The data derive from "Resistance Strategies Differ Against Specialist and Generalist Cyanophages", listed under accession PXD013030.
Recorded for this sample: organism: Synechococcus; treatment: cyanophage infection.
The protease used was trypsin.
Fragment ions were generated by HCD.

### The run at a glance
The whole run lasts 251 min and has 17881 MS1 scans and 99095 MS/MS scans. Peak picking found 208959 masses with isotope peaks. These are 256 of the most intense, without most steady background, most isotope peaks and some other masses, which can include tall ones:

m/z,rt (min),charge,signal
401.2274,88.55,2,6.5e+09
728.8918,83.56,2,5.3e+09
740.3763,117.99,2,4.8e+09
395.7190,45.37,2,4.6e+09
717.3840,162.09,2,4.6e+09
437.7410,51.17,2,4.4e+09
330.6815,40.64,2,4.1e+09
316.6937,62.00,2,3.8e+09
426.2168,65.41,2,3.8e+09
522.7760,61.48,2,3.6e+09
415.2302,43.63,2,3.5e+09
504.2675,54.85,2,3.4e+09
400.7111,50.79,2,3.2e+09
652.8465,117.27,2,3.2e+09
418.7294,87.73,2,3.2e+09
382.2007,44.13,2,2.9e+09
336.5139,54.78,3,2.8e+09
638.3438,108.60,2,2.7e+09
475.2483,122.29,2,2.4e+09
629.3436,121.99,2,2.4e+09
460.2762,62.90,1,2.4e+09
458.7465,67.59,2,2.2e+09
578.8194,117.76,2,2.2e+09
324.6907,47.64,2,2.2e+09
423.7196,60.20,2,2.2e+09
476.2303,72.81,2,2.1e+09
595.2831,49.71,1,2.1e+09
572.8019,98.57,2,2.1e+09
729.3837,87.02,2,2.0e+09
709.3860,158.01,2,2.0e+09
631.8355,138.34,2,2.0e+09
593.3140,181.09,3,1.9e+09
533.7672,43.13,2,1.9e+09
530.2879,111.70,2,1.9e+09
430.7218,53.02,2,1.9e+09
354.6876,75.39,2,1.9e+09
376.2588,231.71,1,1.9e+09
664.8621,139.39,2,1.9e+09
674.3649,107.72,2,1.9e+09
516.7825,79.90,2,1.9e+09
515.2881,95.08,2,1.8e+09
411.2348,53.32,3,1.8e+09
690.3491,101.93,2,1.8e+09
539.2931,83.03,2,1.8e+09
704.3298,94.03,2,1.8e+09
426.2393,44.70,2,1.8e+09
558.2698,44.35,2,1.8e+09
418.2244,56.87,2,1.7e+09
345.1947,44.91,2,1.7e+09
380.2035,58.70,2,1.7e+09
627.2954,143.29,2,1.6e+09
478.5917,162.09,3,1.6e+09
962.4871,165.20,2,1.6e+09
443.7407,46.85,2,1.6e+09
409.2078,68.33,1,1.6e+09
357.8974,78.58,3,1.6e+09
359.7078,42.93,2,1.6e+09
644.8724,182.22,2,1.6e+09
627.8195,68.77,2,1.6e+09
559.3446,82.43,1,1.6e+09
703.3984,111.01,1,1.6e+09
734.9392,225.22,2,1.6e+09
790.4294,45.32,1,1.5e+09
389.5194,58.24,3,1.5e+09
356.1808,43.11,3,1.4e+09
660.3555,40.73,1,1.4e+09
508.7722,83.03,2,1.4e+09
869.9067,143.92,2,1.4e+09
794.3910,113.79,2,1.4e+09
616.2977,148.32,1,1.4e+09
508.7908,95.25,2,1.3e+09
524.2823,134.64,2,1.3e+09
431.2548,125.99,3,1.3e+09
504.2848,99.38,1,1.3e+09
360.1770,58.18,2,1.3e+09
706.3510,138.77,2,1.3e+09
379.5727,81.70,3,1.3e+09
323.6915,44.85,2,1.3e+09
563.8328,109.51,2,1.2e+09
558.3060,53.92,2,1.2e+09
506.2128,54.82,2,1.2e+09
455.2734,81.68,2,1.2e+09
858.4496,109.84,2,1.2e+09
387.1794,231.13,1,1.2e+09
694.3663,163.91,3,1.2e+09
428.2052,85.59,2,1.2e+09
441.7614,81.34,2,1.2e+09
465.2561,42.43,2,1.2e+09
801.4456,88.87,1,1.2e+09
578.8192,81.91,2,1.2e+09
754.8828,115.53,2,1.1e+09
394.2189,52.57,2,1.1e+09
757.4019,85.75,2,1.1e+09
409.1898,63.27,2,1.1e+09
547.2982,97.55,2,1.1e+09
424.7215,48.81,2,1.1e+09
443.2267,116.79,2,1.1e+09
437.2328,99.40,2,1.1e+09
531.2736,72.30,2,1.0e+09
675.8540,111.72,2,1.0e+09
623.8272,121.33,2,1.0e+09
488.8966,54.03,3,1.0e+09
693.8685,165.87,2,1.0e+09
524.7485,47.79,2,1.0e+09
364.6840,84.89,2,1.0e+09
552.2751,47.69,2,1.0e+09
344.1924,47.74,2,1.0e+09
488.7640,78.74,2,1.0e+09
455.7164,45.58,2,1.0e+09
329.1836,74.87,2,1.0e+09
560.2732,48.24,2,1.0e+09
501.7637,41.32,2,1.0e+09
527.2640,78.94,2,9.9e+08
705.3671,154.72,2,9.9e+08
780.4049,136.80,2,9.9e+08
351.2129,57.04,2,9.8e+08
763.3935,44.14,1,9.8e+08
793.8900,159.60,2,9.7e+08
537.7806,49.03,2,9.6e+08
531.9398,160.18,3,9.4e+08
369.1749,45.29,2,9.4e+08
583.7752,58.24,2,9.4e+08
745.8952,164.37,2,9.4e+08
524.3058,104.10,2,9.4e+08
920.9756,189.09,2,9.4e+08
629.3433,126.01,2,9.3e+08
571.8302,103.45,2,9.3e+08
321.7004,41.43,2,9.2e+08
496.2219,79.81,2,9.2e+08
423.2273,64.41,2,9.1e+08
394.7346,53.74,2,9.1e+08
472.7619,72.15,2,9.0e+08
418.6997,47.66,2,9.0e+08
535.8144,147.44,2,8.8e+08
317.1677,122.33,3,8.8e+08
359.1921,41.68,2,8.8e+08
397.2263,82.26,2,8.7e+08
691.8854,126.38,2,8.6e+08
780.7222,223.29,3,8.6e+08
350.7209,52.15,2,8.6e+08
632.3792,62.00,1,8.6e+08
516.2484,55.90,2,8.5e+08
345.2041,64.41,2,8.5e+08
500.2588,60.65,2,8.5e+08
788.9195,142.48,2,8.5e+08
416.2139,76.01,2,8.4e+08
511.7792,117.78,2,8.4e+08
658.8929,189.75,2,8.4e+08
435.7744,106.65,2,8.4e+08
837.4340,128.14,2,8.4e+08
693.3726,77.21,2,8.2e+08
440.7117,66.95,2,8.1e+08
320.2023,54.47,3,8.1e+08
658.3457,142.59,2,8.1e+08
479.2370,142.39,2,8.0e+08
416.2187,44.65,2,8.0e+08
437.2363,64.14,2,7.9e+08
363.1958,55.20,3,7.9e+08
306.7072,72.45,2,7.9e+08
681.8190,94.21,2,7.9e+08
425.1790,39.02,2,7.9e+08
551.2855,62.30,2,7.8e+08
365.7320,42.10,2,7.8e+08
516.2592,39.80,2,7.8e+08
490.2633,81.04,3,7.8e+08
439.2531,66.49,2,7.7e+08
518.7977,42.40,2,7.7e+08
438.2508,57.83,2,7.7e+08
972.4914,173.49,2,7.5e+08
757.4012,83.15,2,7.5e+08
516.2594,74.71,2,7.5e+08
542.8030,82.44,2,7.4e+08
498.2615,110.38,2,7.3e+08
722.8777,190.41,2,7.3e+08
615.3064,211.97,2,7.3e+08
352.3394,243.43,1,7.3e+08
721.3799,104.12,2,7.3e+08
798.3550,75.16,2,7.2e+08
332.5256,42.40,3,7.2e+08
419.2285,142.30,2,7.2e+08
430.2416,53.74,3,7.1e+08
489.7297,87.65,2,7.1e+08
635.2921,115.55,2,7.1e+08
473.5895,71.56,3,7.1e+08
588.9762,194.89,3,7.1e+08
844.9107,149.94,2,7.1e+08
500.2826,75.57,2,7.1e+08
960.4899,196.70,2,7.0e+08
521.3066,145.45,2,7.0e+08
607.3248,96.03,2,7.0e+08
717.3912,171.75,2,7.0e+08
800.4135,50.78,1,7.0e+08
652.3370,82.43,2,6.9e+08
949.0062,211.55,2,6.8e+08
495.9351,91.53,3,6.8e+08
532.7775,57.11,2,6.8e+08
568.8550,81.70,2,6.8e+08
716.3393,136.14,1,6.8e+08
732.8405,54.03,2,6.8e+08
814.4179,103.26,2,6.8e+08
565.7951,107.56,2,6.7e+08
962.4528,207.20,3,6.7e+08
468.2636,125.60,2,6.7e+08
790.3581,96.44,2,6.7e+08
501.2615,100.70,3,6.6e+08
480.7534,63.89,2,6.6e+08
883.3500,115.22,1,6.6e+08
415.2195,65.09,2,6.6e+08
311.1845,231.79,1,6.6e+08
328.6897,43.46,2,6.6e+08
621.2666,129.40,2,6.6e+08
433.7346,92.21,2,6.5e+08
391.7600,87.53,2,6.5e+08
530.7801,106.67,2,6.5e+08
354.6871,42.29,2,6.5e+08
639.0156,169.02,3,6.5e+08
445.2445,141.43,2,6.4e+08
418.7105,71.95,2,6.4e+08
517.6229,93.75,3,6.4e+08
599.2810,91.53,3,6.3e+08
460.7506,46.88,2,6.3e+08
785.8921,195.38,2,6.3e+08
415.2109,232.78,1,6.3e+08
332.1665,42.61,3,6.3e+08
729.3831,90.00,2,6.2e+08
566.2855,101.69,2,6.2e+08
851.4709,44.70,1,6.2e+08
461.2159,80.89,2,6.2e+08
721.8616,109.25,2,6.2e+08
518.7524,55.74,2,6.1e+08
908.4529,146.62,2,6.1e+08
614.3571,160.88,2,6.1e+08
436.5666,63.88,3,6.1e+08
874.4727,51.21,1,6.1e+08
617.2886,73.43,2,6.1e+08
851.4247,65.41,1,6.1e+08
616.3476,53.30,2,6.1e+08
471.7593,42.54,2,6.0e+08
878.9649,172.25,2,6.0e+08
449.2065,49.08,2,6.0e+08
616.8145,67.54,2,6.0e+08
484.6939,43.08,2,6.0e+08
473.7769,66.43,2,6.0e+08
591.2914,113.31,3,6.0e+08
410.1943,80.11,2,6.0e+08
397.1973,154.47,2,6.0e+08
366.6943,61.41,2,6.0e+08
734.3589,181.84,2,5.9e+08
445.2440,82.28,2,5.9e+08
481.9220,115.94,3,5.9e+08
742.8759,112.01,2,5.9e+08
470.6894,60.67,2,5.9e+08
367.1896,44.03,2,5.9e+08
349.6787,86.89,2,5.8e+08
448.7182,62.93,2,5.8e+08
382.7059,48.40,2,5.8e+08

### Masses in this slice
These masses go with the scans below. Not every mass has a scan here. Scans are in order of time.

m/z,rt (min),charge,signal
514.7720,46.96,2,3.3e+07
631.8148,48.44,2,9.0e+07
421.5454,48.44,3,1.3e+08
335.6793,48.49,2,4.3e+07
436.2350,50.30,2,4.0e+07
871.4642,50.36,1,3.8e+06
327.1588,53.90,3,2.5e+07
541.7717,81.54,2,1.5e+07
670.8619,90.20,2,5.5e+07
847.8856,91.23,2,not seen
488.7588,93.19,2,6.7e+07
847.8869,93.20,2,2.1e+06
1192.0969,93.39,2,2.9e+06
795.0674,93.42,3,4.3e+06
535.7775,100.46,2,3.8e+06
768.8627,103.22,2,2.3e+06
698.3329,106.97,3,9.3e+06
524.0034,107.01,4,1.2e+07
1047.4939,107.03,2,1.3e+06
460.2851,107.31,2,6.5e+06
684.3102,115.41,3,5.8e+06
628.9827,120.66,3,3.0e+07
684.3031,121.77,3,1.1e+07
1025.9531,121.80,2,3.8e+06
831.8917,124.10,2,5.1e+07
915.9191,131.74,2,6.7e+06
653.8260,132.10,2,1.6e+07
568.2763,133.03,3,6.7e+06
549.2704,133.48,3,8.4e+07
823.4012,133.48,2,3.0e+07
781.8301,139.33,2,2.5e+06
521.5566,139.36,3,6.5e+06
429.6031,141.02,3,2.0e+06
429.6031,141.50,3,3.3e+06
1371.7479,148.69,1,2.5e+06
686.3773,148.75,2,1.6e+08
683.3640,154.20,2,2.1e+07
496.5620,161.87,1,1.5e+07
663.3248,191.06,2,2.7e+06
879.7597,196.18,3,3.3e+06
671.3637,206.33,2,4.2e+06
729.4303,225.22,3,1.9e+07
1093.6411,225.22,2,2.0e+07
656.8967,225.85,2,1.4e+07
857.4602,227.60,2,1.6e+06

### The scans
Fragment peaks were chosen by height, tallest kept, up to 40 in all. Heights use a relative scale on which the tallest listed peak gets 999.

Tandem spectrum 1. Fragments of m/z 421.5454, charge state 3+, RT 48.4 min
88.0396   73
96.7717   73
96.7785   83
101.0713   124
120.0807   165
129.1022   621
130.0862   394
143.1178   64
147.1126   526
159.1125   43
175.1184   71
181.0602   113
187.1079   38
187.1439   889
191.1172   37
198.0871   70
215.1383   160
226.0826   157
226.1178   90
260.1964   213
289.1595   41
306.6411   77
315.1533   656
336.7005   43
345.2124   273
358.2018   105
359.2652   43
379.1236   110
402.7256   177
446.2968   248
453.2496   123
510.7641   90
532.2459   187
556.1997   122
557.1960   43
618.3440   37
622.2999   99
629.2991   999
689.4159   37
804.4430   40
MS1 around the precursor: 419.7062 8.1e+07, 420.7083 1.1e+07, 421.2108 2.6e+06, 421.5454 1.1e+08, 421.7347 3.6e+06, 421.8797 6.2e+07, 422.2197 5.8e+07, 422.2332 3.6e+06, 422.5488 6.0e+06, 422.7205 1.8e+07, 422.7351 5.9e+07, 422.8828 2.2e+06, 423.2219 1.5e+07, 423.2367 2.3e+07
Fragment ions: 88.04 = immonium D | 101.07 = a1 | 129.10 = y1-H2O | 130.09 = y1-NH3 | 147.11 = y1 | 215.14 = y4-NH3^2+ | 226.08 = b2-NH3 | 260.20 = y2 | 336.70 = y6-NH3^2+ | 345.21 = y6^2+ | 359.27 = y3 | 402.73 = y7^2+ | 446.30 = y4 | 453.25 = y8^2+ | 510.76 = y9^2+ | 556.20 = b5-H2O | 689.42 = y6 | 804.44 = y7
First choice: QNDTDDKSVIK
Conf.: 99%
Next best: -

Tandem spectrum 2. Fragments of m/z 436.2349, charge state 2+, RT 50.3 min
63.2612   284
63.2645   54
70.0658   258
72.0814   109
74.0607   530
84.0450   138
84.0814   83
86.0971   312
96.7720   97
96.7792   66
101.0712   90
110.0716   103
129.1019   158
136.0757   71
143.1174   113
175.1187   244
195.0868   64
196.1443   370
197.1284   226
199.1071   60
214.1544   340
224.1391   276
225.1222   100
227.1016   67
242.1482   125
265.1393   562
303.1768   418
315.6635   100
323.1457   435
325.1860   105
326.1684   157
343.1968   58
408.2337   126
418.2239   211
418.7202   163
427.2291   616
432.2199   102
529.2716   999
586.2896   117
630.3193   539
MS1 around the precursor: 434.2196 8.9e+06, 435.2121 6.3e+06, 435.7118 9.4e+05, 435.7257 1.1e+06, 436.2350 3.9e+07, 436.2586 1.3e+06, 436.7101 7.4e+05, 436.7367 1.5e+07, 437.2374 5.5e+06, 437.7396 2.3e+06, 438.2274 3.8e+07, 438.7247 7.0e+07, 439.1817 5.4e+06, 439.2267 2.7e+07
Fragment ions: 70.07 = immonium P | 74.06 = immonium T | 84.05 = immonium E-H2O | 86.10 = immonium L/I | 101.07 = a1 | 175.12 = y1 | 199.11 = internal TP | 214.15 = a2 | 224.14 = b2-H2O | 225.12 = b2-NH3 | 227.10 = internal PE | 242.15 = b2 | 265.14 = y4^2+ | 303.18 = y2 | 315.66 = y5^2+ | 325.19 = b3-H2O | 326.17 = b3-NH3 | 343.20 = b3 | 427.23 = prec-H2O^2+ | 432.22 = y3 | 529.27 = y4 | 630.32 = y5
First choice: QLTPEQR
Conf.: 98%
Next best: -

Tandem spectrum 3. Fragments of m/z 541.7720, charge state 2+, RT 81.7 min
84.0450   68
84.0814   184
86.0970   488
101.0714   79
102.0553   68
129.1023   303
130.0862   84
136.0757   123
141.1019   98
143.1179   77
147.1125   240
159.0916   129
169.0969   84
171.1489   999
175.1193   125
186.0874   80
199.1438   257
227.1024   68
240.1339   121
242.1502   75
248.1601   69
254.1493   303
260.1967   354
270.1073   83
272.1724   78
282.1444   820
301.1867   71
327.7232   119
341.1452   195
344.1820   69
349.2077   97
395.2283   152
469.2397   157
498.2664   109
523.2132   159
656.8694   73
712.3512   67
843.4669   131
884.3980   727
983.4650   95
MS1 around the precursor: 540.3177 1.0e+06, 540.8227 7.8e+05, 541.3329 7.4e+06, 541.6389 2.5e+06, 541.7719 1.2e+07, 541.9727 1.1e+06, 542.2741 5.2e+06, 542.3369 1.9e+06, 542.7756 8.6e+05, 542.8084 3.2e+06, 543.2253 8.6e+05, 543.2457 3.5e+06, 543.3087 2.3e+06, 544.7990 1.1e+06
Fragment ions: 84.08 = immonium K-NH3 | 129.10 = y1-H2O | 130.09 = y1-NH3 | 147.11 = y1 | 171.15 = a2 | 199.14 = b2 | 248.16 = y2 | 349.21 = y3 | 712.35 = y6 | 884.40 = y8 | 983.47 = y9
First choice: VVGDDTFTTK
Conf.: 99%
Next best: -

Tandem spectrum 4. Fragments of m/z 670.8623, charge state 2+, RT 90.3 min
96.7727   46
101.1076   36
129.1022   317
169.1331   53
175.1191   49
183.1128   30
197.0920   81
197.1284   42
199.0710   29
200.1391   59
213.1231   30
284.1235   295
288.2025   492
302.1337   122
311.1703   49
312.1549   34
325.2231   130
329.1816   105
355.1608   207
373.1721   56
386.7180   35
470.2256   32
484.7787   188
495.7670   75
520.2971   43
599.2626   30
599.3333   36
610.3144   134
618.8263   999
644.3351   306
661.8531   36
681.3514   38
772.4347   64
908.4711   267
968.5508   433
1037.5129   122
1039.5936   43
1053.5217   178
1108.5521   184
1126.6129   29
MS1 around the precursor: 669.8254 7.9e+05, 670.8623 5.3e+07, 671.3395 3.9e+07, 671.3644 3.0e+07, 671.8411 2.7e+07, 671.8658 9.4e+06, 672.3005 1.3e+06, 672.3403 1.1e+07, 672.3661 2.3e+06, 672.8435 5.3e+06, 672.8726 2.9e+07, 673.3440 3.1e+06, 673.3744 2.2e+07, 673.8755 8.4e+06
Fragment ions: 101.11 = immonium K | 169.13 = internal PV-CO | 175.12 = y1 | 197.09 = b2-H2O | 197.13 = internal PV | 284.12 = b3-H2O | 288.20 = y2 | 302.13 = b3 | 325.22 = internal PVK | 355.16 = b4-H2O | 373.17 = b4 | 386.72 = y7^2+ | 470.23 = b5 | 484.78 = y9^2+ | 520.30 = y10^2+ | 599.33 = y12^2+ | 644.34 = y6 | 661.85 = prec-H2O^2+ | 772.43 = y7 | 968.55 = y9 | 1039.59 = y10 | 1053.52 = b11 | 1126.61 = y11
First choice: (+42.01)-TASAPVKPGSDLR
Conf.: 99%
Next best: -

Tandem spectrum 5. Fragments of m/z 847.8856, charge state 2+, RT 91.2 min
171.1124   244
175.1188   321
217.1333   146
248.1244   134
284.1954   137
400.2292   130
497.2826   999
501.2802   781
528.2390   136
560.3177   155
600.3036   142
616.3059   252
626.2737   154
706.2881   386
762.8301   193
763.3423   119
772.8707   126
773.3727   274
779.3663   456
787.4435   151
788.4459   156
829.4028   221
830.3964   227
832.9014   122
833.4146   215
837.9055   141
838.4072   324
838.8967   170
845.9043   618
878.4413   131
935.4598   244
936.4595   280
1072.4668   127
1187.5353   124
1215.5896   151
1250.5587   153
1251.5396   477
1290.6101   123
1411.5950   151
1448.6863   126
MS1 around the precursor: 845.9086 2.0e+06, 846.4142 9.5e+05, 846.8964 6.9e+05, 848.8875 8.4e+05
Fragment ions: 171.11 = b2 | 175.12 = y1 | 284.20 = b3 | 400.23 = y4 | 497.28 = y5 | 626.27 = y11^2+ | 706.29 = y12^2+ | 762.83 = y13^2+ | 1251.54 = y11
First choice: VALC(+57.02)YGQM(+31.99)NEPPGAR
Conf.: 40%
Next best: -

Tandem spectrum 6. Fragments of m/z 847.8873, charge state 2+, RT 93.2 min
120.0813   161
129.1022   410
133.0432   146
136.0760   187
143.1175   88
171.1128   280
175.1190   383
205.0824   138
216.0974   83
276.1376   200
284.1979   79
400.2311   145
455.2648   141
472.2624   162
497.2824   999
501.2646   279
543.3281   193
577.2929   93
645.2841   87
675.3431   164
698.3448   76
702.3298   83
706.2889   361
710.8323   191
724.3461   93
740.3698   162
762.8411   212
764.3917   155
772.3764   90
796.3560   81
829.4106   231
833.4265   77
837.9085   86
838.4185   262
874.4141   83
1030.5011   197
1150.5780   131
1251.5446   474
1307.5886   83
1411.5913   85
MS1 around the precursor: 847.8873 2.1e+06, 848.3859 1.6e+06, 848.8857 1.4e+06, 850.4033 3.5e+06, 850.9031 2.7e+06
Fragment ions: 133.04 = immonium C(cam) | 136.08 = immonium Y | 143.12 = a2 | 171.11 = b2 | 175.12 = y1 | 284.20 = b3 | 400.23 = y4 | 497.28 = y5 | 706.29 = y12^2+ | 740.37 = y7 | 762.84 = y13^2+ | 1251.54 = y11 | 1411.59 = y12
First choice: VALC(+57.02)YGQM(+31.99)NEPPGAR
Conf.: 85%
Next best: -

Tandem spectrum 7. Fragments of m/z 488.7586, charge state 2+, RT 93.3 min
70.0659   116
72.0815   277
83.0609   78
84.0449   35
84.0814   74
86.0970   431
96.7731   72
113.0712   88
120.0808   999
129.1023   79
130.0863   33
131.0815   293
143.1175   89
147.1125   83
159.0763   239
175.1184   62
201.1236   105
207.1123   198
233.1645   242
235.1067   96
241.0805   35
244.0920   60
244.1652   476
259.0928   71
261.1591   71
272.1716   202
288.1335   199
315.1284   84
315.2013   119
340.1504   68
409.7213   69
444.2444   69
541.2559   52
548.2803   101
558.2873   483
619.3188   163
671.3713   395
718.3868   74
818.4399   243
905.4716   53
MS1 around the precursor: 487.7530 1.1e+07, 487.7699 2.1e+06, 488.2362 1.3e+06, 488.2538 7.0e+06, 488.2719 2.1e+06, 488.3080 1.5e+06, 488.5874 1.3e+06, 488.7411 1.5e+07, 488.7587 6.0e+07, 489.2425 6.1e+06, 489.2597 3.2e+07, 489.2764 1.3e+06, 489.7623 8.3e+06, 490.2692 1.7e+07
Fragment ions: 70.07 = immonium P | 84.04 = immonium E-H2O | 84.08 = immonium K-NH3 | 86.10 = immonium L/I | 120.08 = immonium F | 129.10 = y1-H2O | 130.09 = y1-NH3 | 131.08 = a2 | 147.11 = y1 | 159.08 = b2 | 207.11 = internal SF-CO | 233.16 = internal FI-CO | 235.11 = internal SF | 244.09 = internal NE | 244.17 = y2 | 261.16 = internal FI | 288.13 = b3-H2O | 315.13 = internal NEA | 315.20 = y3 | 409.72 = y7^2+ | 444.24 = y4 | 541.26 = y5-NH3 | 558.29 = y5 | 671.37 = y6 | 818.44 = y7 | 905.47 = y8
First choice: ASFINEAPK
Conf.: 99%
Next best: -

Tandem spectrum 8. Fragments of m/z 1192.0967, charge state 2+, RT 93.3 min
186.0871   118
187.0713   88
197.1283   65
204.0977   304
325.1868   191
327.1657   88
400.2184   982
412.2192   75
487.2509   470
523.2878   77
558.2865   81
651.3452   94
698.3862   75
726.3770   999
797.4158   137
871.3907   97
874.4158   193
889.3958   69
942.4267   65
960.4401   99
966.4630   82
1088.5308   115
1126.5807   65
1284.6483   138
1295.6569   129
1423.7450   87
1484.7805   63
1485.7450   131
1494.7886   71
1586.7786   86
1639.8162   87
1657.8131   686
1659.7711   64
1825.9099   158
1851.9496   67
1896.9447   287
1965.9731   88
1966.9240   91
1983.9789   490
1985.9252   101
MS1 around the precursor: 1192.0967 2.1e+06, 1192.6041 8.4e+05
Fragment ions: 186.09 = y2-H2O | 187.07 = y2-NH3 | 197.13 = internal PV | 204.10 = y2 | 325.19 = internal PVQ | 327.17 = internal PAAS | 400.22 = y4 | 412.22 = internal SPVQ | 487.25 = y5 | 523.29 = internal PAASPV | 558.29 = y6 | 726.38 = y8 | 797.42 = y9 | 871.39 = b12-H2O | 889.40 = b12 | 942.43 = b13-H2O | 960.44 = b13 | 1088.53 = b14 | 1284.65 = b16 | 1295.66 = y14 | 1423.75 = y15 | 1485.75 = b18 | 1494.79 = y16 | 1586.78 = b19 | 1639.82 = b20-H2O | 1657.81 = b20 | 1825.91 = b22 | 1851.95 = y21 | 1896.94 = b23 | 1965.97 = b24-H2O | 1966.92 = b24-NH3 | 1983.98 = b24
First choice: SAASGSAGGGSVAKPVSNTAPAASPVQG
Conf.: 90%
Next best: -

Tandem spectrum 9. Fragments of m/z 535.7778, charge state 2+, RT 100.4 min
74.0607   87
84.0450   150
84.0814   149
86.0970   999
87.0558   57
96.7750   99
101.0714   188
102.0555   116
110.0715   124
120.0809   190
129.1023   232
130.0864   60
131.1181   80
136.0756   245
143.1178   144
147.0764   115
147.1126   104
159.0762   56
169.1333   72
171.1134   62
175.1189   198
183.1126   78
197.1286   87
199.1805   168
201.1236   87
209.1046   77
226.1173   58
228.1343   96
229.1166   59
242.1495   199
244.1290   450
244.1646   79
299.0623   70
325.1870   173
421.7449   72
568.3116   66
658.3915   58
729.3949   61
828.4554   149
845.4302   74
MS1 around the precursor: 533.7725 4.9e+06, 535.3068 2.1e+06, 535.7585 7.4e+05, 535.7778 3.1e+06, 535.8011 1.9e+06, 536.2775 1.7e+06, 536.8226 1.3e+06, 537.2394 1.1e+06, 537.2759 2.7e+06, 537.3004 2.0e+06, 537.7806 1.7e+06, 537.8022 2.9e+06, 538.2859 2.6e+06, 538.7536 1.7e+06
Fragment ions: no assignments
First choice: unidentified

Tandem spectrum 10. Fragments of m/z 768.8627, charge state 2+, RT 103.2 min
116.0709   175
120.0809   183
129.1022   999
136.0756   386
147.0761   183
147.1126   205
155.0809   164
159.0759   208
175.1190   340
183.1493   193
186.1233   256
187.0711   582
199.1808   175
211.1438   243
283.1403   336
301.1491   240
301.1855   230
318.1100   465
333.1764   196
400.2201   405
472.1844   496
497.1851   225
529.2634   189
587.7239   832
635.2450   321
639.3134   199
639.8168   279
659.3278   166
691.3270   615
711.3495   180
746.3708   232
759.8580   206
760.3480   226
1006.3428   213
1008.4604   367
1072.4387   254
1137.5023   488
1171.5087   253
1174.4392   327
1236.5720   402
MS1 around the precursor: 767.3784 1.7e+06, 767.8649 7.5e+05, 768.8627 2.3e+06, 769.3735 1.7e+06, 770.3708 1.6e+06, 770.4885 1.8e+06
Fragment ions: 120.08 = immonium F | 129.10 = y1-H2O | 147.11 = y1 | 283.14 = b3-H2O | 301.15 = b3 | 333.18 = y3 | 400.22 = b4 | 529.26 = b5 | 711.35 = y13^2+ | 746.37 = y7 | 759.86 = prec-H2O^2+ | 760.35 = prec-NH3^2+ | 1008.46 = y9 | 1137.50 = y10 | 1236.57 = y11
First choice: N(+0.98)GKVEFDGNLEGEK
Conf.: 99%
Next best: -

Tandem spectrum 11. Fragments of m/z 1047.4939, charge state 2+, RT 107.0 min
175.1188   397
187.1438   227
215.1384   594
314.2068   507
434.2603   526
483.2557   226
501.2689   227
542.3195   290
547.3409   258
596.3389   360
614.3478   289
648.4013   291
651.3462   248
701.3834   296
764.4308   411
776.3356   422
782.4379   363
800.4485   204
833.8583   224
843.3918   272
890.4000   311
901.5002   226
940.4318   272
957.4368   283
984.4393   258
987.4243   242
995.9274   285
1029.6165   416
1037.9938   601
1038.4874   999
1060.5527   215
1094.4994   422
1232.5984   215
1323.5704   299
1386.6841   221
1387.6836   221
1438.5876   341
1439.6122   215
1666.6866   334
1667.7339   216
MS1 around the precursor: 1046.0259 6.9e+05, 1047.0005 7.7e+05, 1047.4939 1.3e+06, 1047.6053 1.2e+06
Fragment ions: 175.12 = y1 | 187.14 = a2 | 215.14 = b2 | 314.21 = b3 | 542.32 = b5 | 776.34 = y13^2+ | 833.86 = y14^2+ | 843.39 = y7 | 890.40 = y15^2+ | 957.44 = y8 | 1037.99 = prec-H2O^2+ | 1038.49 = prec-NH3^2+ | 1094.50 = y9 | 1232.60 = b11-H2O | 1323.57 = y11 | 1438.59 = y12 | 1666.69 = y14
First choice: TLVIDIDNDHNTHETAER at M+1
Conf.: 90%
Next best: -

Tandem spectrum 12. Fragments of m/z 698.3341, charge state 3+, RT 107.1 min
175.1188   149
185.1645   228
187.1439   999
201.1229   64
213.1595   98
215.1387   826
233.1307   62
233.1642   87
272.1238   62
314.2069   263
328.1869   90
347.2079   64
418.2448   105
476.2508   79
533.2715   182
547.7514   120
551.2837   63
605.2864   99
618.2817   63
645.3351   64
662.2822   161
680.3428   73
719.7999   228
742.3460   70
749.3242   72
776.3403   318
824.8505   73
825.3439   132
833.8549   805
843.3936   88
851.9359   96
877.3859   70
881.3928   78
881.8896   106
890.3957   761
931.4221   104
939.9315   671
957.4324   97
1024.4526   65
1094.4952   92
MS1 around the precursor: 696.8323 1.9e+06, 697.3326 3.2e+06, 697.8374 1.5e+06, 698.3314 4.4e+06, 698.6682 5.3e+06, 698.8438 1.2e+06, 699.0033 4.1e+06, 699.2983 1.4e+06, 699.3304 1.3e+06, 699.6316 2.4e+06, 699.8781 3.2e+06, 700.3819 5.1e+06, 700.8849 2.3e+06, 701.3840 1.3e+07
Fragment ions: 175.12 = y1 | 185.16 = internal LV-CO | 187.14 = a2 | 213.16 = internal LV | 215.14 = b2 | 314.21 = b3 | 328.19 = internal VID | 476.25 = y4 | 547.75 = y9^2+ | 605.29 = y5 | 662.28 = y11^2+ | 719.80 = y12^2+ | 742.35 = y6 | 776.34 = y13^2+ | 824.85 = y14-H2O^2+ | 825.34 = y14-NH3^2+ | 833.85 = y14^2+ | 843.39 = y7 | 881.39 = y15-H2O^2+ | 881.89 = y15-NH3^2+ | 890.40 = y15^2+ | 931.42 = y16-NH3^2+ | 939.93 = y16^2+ | 957.43 = y8 | 1094.50 = y9
First choice: TLVIDIDNDHNTHETAER
Conf.: 99%
Next best: -

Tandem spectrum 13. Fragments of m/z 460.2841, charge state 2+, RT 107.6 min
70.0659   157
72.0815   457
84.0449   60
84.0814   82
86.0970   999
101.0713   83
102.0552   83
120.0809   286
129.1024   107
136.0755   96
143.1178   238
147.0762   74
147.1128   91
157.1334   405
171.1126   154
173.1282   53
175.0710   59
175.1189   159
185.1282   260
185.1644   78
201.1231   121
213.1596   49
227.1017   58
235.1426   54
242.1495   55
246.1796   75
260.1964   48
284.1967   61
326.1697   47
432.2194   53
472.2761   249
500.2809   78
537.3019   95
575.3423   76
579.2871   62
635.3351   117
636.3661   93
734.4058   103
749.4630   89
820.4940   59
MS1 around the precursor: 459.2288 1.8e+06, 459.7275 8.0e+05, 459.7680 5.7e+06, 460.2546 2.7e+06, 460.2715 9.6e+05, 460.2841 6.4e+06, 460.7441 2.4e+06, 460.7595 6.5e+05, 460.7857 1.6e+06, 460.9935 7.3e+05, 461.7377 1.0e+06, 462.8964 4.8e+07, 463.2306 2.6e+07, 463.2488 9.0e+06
Fragment ions: 72.08 = immonium V | 84.08 = immonium K-NH3 | 86.10 = immonium L/I | 129.10 = y1-H2O | 136.08 = immonium Y | 143.12 = a2 | 147.11 = y1 | 157.13 = internal AI-CO | 171.11 = b2 | 185.13 = internal AI | 185.16 = internal IV-CO | 213.16 = internal IV | 246.18 = y2 | 284.20 = b3 | 537.30 = y5 | 636.37 = y6 | 749.46 = y7 | 820.49 = y8
First choice: VAIVYAGVK
Conf.: 99%
Next best: -

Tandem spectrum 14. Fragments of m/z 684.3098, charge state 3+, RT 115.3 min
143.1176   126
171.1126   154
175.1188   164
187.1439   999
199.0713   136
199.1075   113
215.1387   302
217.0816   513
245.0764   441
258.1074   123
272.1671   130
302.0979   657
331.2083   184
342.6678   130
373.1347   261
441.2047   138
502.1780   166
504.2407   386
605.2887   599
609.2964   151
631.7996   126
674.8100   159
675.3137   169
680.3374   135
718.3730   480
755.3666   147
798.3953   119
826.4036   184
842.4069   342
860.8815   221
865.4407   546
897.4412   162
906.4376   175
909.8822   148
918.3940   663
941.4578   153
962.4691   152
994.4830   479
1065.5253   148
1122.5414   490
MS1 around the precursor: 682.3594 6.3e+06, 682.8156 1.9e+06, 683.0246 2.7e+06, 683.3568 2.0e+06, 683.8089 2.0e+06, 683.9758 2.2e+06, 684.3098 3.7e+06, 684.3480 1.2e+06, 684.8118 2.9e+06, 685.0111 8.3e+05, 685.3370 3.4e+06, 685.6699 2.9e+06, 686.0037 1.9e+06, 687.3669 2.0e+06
Fragment ions: 175.12 = y1 | 187.14 = a2 | 215.14 = b2 | 331.21 = y3 | 609.30 = y5 | 680.34 = y6 | 860.88 = y15^2+ | 918.39 = y16^2+
First choice: TIDGYEDNGNKYAYDVGR at M+1
Conf.: 90%
Next best: -

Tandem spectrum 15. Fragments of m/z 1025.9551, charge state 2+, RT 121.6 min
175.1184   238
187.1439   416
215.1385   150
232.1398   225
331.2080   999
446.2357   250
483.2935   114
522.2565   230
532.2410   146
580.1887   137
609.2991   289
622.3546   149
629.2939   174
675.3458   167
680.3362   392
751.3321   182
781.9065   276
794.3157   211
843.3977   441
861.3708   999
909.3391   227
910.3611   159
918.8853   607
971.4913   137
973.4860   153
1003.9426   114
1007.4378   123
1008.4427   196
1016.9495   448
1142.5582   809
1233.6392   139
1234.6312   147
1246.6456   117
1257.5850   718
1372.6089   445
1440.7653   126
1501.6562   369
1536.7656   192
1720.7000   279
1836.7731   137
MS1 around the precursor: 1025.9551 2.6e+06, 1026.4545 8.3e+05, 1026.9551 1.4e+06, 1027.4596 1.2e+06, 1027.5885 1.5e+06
Fragment ions: 175.12 = y1 | 187.14 = a2 | 215.14 = b2 | 232.14 = y2 | 331.21 = y3 | 446.24 = y4 | 532.24 = b5-H2O | 609.30 = y5 | 629.29 = y11^2+ | 680.34 = y6 | 751.33 = y13^2+ | 794.32 = b7 | 843.40 = y7 | 861.37 = y15^2+ | 909.34 = b8 | 918.89 = y16^2+ | 971.49 = y8 | 1016.95 = prec-H2O^2+ | 1142.56 = y10 | 1257.59 = y11 | 1372.61 = y12 | 1501.66 = y13 | 1720.70 = b15 | 1836.77 = y16
First choice: TIDGYEDN(+0.98)GNKYAYDVGR
Conf.: 99%
Next best: -

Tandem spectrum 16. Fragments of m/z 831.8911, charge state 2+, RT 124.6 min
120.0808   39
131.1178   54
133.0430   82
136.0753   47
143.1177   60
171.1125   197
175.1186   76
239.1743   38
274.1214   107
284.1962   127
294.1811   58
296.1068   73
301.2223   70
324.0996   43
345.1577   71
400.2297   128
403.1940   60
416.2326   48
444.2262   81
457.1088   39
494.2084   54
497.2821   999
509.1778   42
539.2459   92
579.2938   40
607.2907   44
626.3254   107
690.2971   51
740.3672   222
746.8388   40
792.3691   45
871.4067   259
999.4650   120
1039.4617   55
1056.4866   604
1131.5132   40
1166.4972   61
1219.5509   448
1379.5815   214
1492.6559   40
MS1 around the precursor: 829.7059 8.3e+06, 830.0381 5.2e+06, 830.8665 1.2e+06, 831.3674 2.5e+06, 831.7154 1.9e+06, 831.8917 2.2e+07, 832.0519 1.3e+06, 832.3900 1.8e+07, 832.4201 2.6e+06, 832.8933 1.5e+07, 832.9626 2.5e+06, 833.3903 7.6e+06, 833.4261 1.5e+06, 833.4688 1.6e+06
Compared with scan 6, the neutral mass is about 31.99 Da lighter. Shared peaks include that scan's b2, b3, y1, y4, y5 and y7. Shifted by that mass, divided by the ion's charge: scan 6's y11 to 1219.55, y12 to 1379.58, y12^2+ to 690.30, y13^2+ to 746.84.
Fragment ions: 133.04 = immonium C(cam) | 136.08 = immonium Y | 143.12 = a2 | 171.11 = b2 | 175.12 = y1 | 274.12 = internal LC(+57.02) | 284.20 = b3 | 296.11 = internal C(+57.02)Y-CO | 324.10 = internal C(+57.02)Y | 345.16 = internal ALC(+57.02) | 400.23 = y4 | 416.23 = a4 | 444.23 = b4 | 494.21 = internal LC(+57.02)YG | 497.28 = y5 | 509.18 = internal C(+57.02)YGQ | 579.29 = a5 | 607.29 = b5 | 626.33 = y6 | 690.30 = y12^2+ | 740.37 = y7 | 746.84 = y13^2+ | 792.37 = b7 | 871.41 = y8 | 999.47 = y9 | 1039.46 = y10-NH3 | 1056.49 = y10 | 1166.50 = b10 | 1219.55 = y11 | 1379.58 = y12 | 1492.66 = y13
First choice: VALC(+57.02)YGQMNEPPGAR
Conf.: 99%
Next best: -

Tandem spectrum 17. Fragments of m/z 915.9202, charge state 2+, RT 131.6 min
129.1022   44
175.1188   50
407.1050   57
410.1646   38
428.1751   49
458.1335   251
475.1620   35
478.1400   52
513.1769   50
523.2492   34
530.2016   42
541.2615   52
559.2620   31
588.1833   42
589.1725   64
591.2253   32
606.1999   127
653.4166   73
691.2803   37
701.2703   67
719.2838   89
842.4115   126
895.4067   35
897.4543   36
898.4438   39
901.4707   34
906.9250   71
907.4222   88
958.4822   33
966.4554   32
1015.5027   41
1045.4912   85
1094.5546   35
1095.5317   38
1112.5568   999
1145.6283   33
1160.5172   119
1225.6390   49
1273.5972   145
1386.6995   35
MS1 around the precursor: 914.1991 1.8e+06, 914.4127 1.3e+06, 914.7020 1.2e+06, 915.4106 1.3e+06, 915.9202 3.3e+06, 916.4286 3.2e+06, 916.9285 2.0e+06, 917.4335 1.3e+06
Fragment ions: 129.10 = y1-H2O | 407.11 = internal C(+57.02)DM | 458.13 = b4-NH3 | 475.16 = b4 | 478.14 = internal AC(+57.02)DM | 588.18 = b5-H2O | 589.17 = b5-NH3 | 606.20 = b5 | 701.27 = b6-H2O | 719.28 = b6 | 958.48 = y9 | 1015.50 = y10 | 1094.55 = y11-H2O | 1095.53 = y11-NH3 | 1112.56 = y11 | 1225.64 = y12
First choice: QAC(+57.02)DMIPGGPTENLEAK
Conf.: 90%
Next best: -

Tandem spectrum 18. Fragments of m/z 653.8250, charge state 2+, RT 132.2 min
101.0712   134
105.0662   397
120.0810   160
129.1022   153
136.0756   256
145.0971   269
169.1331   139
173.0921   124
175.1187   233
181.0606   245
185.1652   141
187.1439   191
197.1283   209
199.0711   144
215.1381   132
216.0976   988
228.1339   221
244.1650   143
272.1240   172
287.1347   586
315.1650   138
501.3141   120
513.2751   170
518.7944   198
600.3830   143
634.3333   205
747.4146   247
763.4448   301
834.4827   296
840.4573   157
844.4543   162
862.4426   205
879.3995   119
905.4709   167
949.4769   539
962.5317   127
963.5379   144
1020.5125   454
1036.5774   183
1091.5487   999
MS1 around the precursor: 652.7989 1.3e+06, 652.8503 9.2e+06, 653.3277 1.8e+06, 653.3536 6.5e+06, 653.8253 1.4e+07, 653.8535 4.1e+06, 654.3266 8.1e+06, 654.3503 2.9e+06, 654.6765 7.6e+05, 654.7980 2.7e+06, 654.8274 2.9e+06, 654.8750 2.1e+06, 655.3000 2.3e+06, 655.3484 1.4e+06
Fragment ions: 101.07 = immonium Q | 175.12 = y1 | 199.07 = b2-NH3 | 216.10 = b2 | 287.13 = b3 | 634.33 = y5 | 747.41 = y6 | 862.44 = y7 | 949.48 = y8 | 1020.51 = y9 | 1091.55 = y10
First choice: SQAASDLMQSIR
Conf.: 99%
Next best: -

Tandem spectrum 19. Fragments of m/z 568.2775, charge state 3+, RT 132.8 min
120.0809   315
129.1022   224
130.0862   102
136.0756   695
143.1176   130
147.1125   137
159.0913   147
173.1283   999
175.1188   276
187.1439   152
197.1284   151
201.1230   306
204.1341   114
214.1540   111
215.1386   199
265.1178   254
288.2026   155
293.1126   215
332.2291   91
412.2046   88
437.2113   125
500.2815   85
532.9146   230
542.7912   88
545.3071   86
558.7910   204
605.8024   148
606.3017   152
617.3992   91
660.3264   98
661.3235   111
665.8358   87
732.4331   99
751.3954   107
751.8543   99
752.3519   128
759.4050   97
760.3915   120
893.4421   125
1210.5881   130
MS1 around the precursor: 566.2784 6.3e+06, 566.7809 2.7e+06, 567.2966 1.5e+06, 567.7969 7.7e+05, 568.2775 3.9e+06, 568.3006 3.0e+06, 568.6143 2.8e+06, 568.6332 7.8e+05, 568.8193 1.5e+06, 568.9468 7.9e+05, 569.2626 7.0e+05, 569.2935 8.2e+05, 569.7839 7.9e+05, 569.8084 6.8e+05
Fragment ions: 120.08 = immonium F | 129.10 = y1-H2O | 130.09 = y1-NH3 | 136.08 = immonium Y | 147.11 = y1 | 173.13 = a2 | 201.12 = b2 | 265.12 = internal YE-CO | 293.11 = internal YE | 332.23 = y2 | 605.80 = y10^2+ | 606.30 = y10^2+ isotope | 617.40 = y5 | 661.32 = y11-H2O^2+ | 732.43 = y6 | 751.85 = y12^2+ | 752.35 = y12^2+ isotope | 1210.59 = y10
First choice: SLYETDDFDTALK(+57.02)K
Conf.: 40%
Next best: -

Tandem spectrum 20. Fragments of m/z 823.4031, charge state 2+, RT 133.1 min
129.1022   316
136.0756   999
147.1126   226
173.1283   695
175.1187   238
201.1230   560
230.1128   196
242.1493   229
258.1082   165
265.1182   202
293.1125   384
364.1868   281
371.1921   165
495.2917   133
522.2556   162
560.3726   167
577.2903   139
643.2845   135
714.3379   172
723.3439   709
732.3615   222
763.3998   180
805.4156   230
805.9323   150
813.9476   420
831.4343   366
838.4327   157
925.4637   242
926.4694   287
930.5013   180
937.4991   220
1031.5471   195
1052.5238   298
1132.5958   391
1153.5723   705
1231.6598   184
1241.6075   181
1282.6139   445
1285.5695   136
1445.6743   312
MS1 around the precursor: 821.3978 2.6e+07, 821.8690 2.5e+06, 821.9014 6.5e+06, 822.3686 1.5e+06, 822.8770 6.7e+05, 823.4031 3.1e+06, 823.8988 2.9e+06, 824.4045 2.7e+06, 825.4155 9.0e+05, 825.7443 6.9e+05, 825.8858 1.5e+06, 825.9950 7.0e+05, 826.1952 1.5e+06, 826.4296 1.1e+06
Fragment ions: 129.10 = y1-H2O | 136.08 = immonium Y | 147.11 = y1 | 173.13 = a2 | 201.12 = b2 | 265.12 = internal YE-CO | 293.11 = internal YE | 364.19 = b3 | 560.37 = y5 | 577.29 = y10^2+ | 714.34 = y12-H2O^2+ | 723.34 = y12^2+ | 937.50 = y8 | 1052.52 = y9 | 1153.57 = y10 | 1282.61 = y11 | 1445.67 = y12
First choice: SLYETDDFDTALKK
Conf.: 99%
Next best: -

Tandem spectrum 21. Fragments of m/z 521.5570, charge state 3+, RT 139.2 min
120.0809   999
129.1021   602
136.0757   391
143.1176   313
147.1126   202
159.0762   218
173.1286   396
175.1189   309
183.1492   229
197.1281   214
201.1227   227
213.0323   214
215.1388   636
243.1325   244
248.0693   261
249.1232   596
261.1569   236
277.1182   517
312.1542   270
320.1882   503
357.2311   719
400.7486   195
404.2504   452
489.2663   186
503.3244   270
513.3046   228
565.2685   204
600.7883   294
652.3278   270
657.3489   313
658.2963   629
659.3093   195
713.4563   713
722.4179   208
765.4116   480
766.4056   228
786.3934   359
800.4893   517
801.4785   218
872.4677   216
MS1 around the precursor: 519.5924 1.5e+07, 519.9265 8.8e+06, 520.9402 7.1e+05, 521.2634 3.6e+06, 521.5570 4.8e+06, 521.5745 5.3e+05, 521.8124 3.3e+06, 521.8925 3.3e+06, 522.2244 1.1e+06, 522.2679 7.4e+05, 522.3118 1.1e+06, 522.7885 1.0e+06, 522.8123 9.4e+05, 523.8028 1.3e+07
Fragment ions: 175.12 = y1 | 248.07 = b2 | 565.27 = y9^2+ | 600.79 = y10^2+ | 657.35 = y5 | 658.30 = y11^2+ | 786.39 = y6
First choice: SC(+57.02)DAEDVEHMLTR
Conf.: 99%
Next best: -

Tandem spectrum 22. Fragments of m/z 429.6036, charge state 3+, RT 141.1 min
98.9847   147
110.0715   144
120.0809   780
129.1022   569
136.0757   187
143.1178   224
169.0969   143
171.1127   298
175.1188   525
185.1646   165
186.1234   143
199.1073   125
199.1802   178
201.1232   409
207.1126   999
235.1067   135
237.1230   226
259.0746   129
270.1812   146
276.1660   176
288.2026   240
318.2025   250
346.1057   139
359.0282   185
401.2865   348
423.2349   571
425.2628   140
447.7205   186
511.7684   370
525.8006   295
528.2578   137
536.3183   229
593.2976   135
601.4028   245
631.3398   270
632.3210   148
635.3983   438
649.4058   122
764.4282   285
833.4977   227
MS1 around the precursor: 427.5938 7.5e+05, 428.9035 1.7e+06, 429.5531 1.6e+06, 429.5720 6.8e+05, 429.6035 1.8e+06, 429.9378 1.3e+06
Fragment ions: 110.07 = immonium H | 143.12 = a2 | 171.11 = b2 | 175.12 = y1 | 270.18 = internal GLV | 318.20 = y5^2+ | 425.26 = y3 | 635.40 = y5 | 833.50 = y7
First choice: LGLVAPTPILHR
Conf.: 70%
Next best: -

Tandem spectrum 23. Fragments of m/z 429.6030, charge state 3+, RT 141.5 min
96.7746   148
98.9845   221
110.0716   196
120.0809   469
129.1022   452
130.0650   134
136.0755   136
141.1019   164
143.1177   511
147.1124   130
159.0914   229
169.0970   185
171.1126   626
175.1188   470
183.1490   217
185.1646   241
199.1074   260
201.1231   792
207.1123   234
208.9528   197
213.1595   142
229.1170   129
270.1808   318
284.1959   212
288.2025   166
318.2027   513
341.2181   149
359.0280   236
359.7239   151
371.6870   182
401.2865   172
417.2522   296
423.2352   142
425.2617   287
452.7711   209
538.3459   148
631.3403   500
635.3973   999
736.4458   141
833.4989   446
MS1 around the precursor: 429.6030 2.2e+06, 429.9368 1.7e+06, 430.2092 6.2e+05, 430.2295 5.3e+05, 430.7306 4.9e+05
Fragment ions: 110.07 = immonium H | 141.10 = internal AP-CO | 143.12 = a2 | 169.10 = internal AP | 171.11 = b2 | 175.12 = y1 | 185.16 = internal LV-CO | 199.11 = internal PT | 213.16 = internal LV | 270.18 = internal GLV | 284.20 = b3 | 318.20 = y5^2+ | 341.22 = internal GLVA | 359.72 = y6-H2O^2+ | 417.25 = y7^2+ | 425.26 = y3 | 452.77 = y8^2+ | 538.35 = y4 | 635.40 = y5 | 736.45 = y6 | 833.50 = y7
First choice: LGLVAPTPILHR
Conf.: 98%
Next best: -

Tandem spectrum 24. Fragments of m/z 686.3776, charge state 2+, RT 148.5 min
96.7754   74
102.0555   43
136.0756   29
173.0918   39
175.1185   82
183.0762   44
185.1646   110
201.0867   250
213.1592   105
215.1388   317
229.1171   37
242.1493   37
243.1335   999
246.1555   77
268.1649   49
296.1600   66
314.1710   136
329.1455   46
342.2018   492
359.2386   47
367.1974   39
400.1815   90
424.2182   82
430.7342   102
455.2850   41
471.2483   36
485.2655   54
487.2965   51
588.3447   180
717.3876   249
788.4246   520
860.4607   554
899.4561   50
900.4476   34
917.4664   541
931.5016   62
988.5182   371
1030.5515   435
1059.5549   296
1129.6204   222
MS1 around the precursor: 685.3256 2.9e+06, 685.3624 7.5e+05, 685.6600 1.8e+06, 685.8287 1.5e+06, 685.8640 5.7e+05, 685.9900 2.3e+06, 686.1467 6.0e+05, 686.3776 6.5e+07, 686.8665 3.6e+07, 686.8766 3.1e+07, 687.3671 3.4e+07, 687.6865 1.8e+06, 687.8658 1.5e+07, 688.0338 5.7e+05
Fragment ions: 102.06 = immonium E | 175.12 = y1 | 185.16 = internal VL-CO | 213.16 = internal VL | 215.14 = a2 | 229.12 = internal EV | 242.15 = internal QL | 243.13 = b2 | 246.16 = y2 | 342.20 = b3 | 359.24 = y3 | 455.29 = b4 | 487.30 = y4 | 588.34 = y5 | 717.39 = y6 | 788.42 = y7 | 899.46 = y8-H2O | 900.45 = y8-NH3 | 917.47 = y8 | 1030.55 = y9 | 1129.62 = y10
First choice: LEVLEAETQLAR
Conf.: 99%
Next best: -
Looks chimeric with: EAIAGAPLQEAFR (2+), giving 201.09 = b2 | 314.17 = b3 | 860.46 = y7 | 931.50 = y8 | 988.52 = y9 | 1059.55 = y10

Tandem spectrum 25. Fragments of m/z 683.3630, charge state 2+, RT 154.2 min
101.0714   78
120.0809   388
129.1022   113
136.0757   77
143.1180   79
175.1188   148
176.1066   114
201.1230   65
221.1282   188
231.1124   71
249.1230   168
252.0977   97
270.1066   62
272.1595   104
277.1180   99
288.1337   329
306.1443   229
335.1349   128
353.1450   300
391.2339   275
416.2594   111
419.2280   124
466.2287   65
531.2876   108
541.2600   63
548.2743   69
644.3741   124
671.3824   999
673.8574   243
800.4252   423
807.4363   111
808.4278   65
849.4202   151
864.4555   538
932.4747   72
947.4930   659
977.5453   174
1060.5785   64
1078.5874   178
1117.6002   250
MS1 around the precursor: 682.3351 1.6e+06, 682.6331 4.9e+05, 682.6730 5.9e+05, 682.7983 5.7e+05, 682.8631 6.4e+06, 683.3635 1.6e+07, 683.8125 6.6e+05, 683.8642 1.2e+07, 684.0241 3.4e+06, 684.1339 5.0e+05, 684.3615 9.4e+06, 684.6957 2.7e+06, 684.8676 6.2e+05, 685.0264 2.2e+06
Fragment ions: 120.08 = immonium F | 175.12 = y1 | 221.13 = a2 | 231.11 = b2-H2O | 249.12 = b2 | 272.16 = internal TGL | 277.12 = internal FE | 288.13 = b3-H2O | 306.14 = b3 | 391.23 = a4 | 419.23 = b4 | 671.38 = y7 | 800.43 = y8 | 947.49 = y9 | 1060.58 = y10 | 1117.60 = y11
First choice: FTGLFEPTAGAVR
Conf.: 99%
Next best: -

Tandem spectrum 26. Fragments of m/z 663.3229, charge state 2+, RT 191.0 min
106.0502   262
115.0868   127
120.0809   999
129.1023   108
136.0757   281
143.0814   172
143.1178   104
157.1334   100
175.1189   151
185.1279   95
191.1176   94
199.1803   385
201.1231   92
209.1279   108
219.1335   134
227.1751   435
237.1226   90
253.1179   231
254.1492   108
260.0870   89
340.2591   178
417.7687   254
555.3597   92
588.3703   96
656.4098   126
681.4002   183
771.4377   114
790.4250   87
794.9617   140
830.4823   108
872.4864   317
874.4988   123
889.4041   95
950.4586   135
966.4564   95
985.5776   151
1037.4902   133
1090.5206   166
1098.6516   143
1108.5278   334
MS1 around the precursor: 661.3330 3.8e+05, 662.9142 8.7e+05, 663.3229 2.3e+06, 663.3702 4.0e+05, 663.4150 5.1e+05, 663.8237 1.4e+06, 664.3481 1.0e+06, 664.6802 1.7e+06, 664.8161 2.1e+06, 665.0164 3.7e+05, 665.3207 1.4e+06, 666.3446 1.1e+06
Fragment ions: 106.05 = y1 | 120.08 = immonium F | 136.08 = immonium Y | 253.12 = y2 | 260.09 = b3 | 889.40 = b9
First choice: SGDALANPYLAFS
Conf.: 60%
Next best: -

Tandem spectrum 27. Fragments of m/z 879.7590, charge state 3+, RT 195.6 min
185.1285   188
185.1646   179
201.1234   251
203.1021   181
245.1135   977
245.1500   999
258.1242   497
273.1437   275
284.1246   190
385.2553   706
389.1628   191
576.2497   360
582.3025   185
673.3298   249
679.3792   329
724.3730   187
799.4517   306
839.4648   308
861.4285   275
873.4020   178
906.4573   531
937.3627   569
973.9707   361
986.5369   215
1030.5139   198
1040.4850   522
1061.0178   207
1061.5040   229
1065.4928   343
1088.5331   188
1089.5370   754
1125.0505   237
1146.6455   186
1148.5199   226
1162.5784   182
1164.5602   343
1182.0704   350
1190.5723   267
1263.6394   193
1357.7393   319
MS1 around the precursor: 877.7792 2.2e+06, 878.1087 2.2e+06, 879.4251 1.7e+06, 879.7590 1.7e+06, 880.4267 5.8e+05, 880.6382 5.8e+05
Fragment ions: 258.12 = b2 | 284.12 = internal PAD | 385.26 = y3 | 389.16 = b3 | 839.46 = y7 | 986.54 = y8 | 1089.54 = y18^2+ | 1125.05 = y19^2+ | 1182.07 = y20-NH3^2+ | 1190.57 = y20^2+
First choice: AWMAPADQPH(+57.02)ENFVFPEEVLPR
Conf.: 20%
Next best: AWMAPADQPHE(+57.02)NFVFPEEVLPR [10%]; AWMAPAD(+57.02)QPHENFVFPEEVLPR [5%]
Too few site-determining ions to place the modification firmly.

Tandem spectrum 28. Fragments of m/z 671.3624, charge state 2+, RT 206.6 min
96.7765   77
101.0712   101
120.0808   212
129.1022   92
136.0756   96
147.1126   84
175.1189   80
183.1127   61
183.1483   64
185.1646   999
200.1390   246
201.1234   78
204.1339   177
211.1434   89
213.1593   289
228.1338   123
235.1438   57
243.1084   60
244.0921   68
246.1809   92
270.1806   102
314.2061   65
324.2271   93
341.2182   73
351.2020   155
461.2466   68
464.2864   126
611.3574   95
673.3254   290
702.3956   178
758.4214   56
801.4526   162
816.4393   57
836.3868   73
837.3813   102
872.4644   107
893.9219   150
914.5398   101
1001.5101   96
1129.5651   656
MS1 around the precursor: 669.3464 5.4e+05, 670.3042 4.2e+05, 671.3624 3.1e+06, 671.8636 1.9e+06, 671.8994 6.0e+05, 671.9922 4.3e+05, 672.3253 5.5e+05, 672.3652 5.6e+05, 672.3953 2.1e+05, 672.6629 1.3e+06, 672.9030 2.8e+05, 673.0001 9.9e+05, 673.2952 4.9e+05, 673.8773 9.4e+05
Fragment ions: 120.08 = immonium F | 129.10 = y1-H2O | 147.11 = y1 | 185.16 = a2 | 204.13 = y2 | 213.16 = b2 | 228.13 = internal VGA | 244.09 = internal EN | 270.18 = b3 | 341.22 = b4 | 351.20 = y3 | 464.29 = y4 | 611.36 = y5 | 758.42 = y6 | 872.46 = y7 | 1001.51 = y8 | 1129.57 = y10
First choice: LVGAENFFLFGK
Conf.: 99%
Next best: -

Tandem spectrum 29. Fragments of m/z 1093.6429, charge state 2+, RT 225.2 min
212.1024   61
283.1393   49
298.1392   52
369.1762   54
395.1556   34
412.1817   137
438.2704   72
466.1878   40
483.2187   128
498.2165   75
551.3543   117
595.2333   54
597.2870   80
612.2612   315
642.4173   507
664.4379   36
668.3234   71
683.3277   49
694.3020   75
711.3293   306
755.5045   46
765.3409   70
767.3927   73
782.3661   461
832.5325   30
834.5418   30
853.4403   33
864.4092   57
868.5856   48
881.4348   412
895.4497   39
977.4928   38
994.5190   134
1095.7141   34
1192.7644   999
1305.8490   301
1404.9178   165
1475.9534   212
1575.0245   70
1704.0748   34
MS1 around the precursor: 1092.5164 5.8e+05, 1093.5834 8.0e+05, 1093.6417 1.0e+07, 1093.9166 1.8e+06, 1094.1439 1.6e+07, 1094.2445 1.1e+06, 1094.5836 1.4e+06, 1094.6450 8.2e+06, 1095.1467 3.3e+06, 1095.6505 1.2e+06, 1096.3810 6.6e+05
Fragment ions: 212.10 = b2 | 283.14 = b3 | 298.14 = internal PAE | 369.18 = internal PAEA | 395.16 = b4-NH3 | 412.18 = b4 | 438.27 = internal PGAVL | 466.19 = b5-NH3 | 483.22 = b5 | 498.22 = internal PAEAE | 551.35 = internal PGAVLI | 595.23 = b6-NH3 | 597.29 = internal PAEAEV | 612.26 = b6 | 642.42 = y6 | 694.30 = b7-NH3 | 711.33 = b7 | 755.50 = y7 | 765.34 = b8-NH3 | 782.37 = b8 | 853.44 = a9 | 864.41 = b9-NH3 | 868.59 = y8 | 881.43 = b9 | 977.49 = b10-NH3 | 994.52 = b10 | 1095.71 = y11 | 1192.76 = y12 | 1305.85 = y13 | 1404.92 = y14 | 1475.95 = y15 | 1575.02 = y16 | 1704.07 = y17
First choice: NPAEAEVAVIPGAVLIPLATIK
Conf.: 99%
Next best: -

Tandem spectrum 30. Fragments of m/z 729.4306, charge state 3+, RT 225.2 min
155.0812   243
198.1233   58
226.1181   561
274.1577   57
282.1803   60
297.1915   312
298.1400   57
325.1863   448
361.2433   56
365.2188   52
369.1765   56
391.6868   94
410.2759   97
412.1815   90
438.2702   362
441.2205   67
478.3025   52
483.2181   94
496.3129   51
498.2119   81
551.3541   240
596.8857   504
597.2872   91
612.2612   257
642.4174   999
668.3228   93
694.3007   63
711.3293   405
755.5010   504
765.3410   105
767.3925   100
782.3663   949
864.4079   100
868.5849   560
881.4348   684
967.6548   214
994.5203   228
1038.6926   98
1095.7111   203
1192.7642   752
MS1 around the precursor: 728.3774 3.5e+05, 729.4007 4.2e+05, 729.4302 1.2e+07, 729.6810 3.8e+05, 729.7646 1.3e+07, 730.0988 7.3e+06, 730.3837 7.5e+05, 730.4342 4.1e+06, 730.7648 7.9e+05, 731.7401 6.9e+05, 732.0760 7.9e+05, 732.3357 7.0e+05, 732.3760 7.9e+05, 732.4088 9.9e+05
The same neutral mass as scan 29, at another charge and at about the same time. Shared peaks include that scan's b8, b9, b10, y6, y7, y8, y11 and y12.
Fragment ions: 155.08 = internal PG | 226.12 = internal PGA | 282.18 = internal PLA | 298.14 = internal PAE | 325.19 = internal PGAV | 361.24 = y3 | 369.18 = internal PAEA | 412.18 = b4 | 438.27 = internal PGAVL | 483.22 = b5 | 496.31 = internal PLATI | 551.35 = internal PGAVLI | 596.89 = y12^2+ | 597.29 = internal PAEAEV | 612.26 = b6 | 642.42 = y6 | 694.30 = b7-NH3 | 711.33 = b7 | 755.50 = y7 | 765.34 = b8-NH3 | 782.37 = b8 | 864.41 = b9-NH3 | 868.58 = y8 | 881.43 = b9 | 967.65 = y9 | 994.52 = b10 | 1038.69 = y10 | 1095.71 = y11 | 1192.76 = y12
First choice: NPAEAEVAVIPGAVLIPLATIK
Conf.: 99%
Next best: -

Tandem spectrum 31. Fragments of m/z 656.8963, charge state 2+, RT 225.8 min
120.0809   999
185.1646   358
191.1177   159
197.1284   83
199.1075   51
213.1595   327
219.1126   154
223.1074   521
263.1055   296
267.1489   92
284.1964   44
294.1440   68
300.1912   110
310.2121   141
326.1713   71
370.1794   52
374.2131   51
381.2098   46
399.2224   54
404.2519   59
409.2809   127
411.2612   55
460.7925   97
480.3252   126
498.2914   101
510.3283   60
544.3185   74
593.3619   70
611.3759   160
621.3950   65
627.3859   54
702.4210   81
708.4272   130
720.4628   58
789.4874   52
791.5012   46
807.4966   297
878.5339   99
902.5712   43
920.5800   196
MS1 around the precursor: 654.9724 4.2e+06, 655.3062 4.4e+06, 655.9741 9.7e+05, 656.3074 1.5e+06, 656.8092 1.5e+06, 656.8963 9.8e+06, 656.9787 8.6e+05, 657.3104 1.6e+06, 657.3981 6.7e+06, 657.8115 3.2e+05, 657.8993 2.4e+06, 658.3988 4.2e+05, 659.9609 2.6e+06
Fragment ions: 120.08 = immonium F | 185.16 = a2 | 191.12 = internal AF-CO | 197.13 = internal PV | 199.11 = internal PT | 213.16 = b2 | 219.11 = internal AF | 223.11 = y2 | 284.20 = internal IVA | 294.14 = y3 | 300.19 = b3 | 310.21 = internal LPV | 399.22 = internal ISPT | 409.28 = internal PVIV | 411.26 = internal TLPV | 498.29 = b5 | 593.36 = b6-H2O | 611.38 = b6 | 621.40 = internal PTLPVI | 627.39 = internal PVIVAF | 702.42 = y7 | 708.43 = b7 | 789.49 = b8-H2O | 807.50 = b8 | 902.57 = b9-H2O | 920.58 = b9
First choice: VISPTLPVIVAFG
Conf.: 99%
Next best: -

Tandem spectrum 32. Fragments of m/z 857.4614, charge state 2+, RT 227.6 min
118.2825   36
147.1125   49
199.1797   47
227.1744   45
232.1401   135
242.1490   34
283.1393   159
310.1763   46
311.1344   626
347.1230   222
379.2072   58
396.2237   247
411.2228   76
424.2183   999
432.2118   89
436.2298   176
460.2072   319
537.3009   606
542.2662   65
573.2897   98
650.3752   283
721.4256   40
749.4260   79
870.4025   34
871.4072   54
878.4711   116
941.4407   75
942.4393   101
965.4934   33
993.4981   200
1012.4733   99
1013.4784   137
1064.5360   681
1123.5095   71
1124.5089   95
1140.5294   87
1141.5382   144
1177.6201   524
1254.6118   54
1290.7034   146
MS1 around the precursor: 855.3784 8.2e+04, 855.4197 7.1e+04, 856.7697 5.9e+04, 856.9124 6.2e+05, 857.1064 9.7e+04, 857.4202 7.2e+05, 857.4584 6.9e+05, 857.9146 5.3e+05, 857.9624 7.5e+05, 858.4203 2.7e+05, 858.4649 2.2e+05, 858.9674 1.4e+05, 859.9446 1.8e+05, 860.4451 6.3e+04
Fragment ions: 199.18 = internal LL-CO | 227.17 = internal LL | 232.14 = y2 | 242.15 = internal GAL | 283.14 = a4 | 311.13 = b4 | 379.21 = y3 | 396.22 = a5 | 424.22 = b5 | 436.23 = y4 | 537.30 = b6 | 721.43 = b8 | 749.43 = y7 | 878.47 = y8 | 965.49 = b10 | 993.50 = y9 | 1064.54 = y10 | 1177.62 = y11 | 1290.70 = y12
First choice: (-17.03)-QAGALLIADEVLTGFGR
Conf.: 99%
Next best: -

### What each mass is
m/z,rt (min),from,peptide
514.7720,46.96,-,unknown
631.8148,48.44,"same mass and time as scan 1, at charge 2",QNDTDDKSVIK
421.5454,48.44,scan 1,QNDTDDKSVIK
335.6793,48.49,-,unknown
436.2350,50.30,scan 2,QLTPEQR
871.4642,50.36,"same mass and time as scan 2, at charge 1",QLTPEQR
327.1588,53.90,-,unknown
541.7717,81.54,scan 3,VVGDDTFTTK
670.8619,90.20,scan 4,(+42.01)-TASAPVKPGSDLR
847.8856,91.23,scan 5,VALC(+57.02)YGQM(+31.99)NEPPGAR (only a guess)
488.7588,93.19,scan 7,ASFINEAPK
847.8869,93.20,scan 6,VALC(+57.02)YGQM(+31.99)NEPPGAR
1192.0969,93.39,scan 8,SAASGSAGGGSVAKPVSNTAPAASPVQG
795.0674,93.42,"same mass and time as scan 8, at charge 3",SAASGSAGGGSVAKPVSNTAPAASPVQG
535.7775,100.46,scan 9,unknown
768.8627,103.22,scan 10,N(+0.98)GKVEFDGNLEGEK
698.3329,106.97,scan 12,TLVIDIDNDHNTHETAER
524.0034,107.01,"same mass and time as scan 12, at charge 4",TLVIDIDNDHNTHETAER
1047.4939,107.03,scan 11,TLVIDIDNDHNTHETAER at M+1
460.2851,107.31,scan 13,VAIVYAGVK
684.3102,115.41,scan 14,TIDGYEDNGNKYAYDVGR at M+1
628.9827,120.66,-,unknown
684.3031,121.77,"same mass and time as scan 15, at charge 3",TIDGYEDN(+0.98)GNKYAYDVGR
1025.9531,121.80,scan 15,TIDGYEDN(+0.98)GNKYAYDVGR
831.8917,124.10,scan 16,VALC(+57.02)YGQMNEPPGAR
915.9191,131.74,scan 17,QAC(+57.02)DMIPGGPTENLEAK
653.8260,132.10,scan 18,SQAASDLMQSIR
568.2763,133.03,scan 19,SLYETDDFDTALK(+57.02)K (only a guess)
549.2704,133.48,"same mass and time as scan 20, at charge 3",SLYETDDFDTALKK
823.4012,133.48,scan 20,SLYETDDFDTALKK
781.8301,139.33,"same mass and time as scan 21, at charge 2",SC(+57.02)DAEDVEHMLTR
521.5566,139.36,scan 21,SC(+57.02)DAEDVEHMLTR
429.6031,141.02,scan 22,LGLVAPTPILHR (uncertain)
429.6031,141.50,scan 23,LGLVAPTPILHR
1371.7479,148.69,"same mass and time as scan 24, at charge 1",LEVLEAETQLAR
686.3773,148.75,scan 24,LEVLEAETQLAR
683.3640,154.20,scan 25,FTGLFEPTAGAVR
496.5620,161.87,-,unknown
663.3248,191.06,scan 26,SGDALANPYLAFS (uncertain)
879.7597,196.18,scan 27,AWMAPADQPH(+57.02)ENFVFPEEVLPR (only a guess)
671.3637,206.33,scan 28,LVGAENFFLFGK
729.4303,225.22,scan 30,NPAEAEVAVIPGAVLIPLATIK
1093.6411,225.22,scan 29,NPAEAEVAVIPGAVLIPLATIK
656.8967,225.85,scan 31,VISPTLPVIVAFG
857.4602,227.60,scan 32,(-17.03)-QAGALLIADEVLTGFGR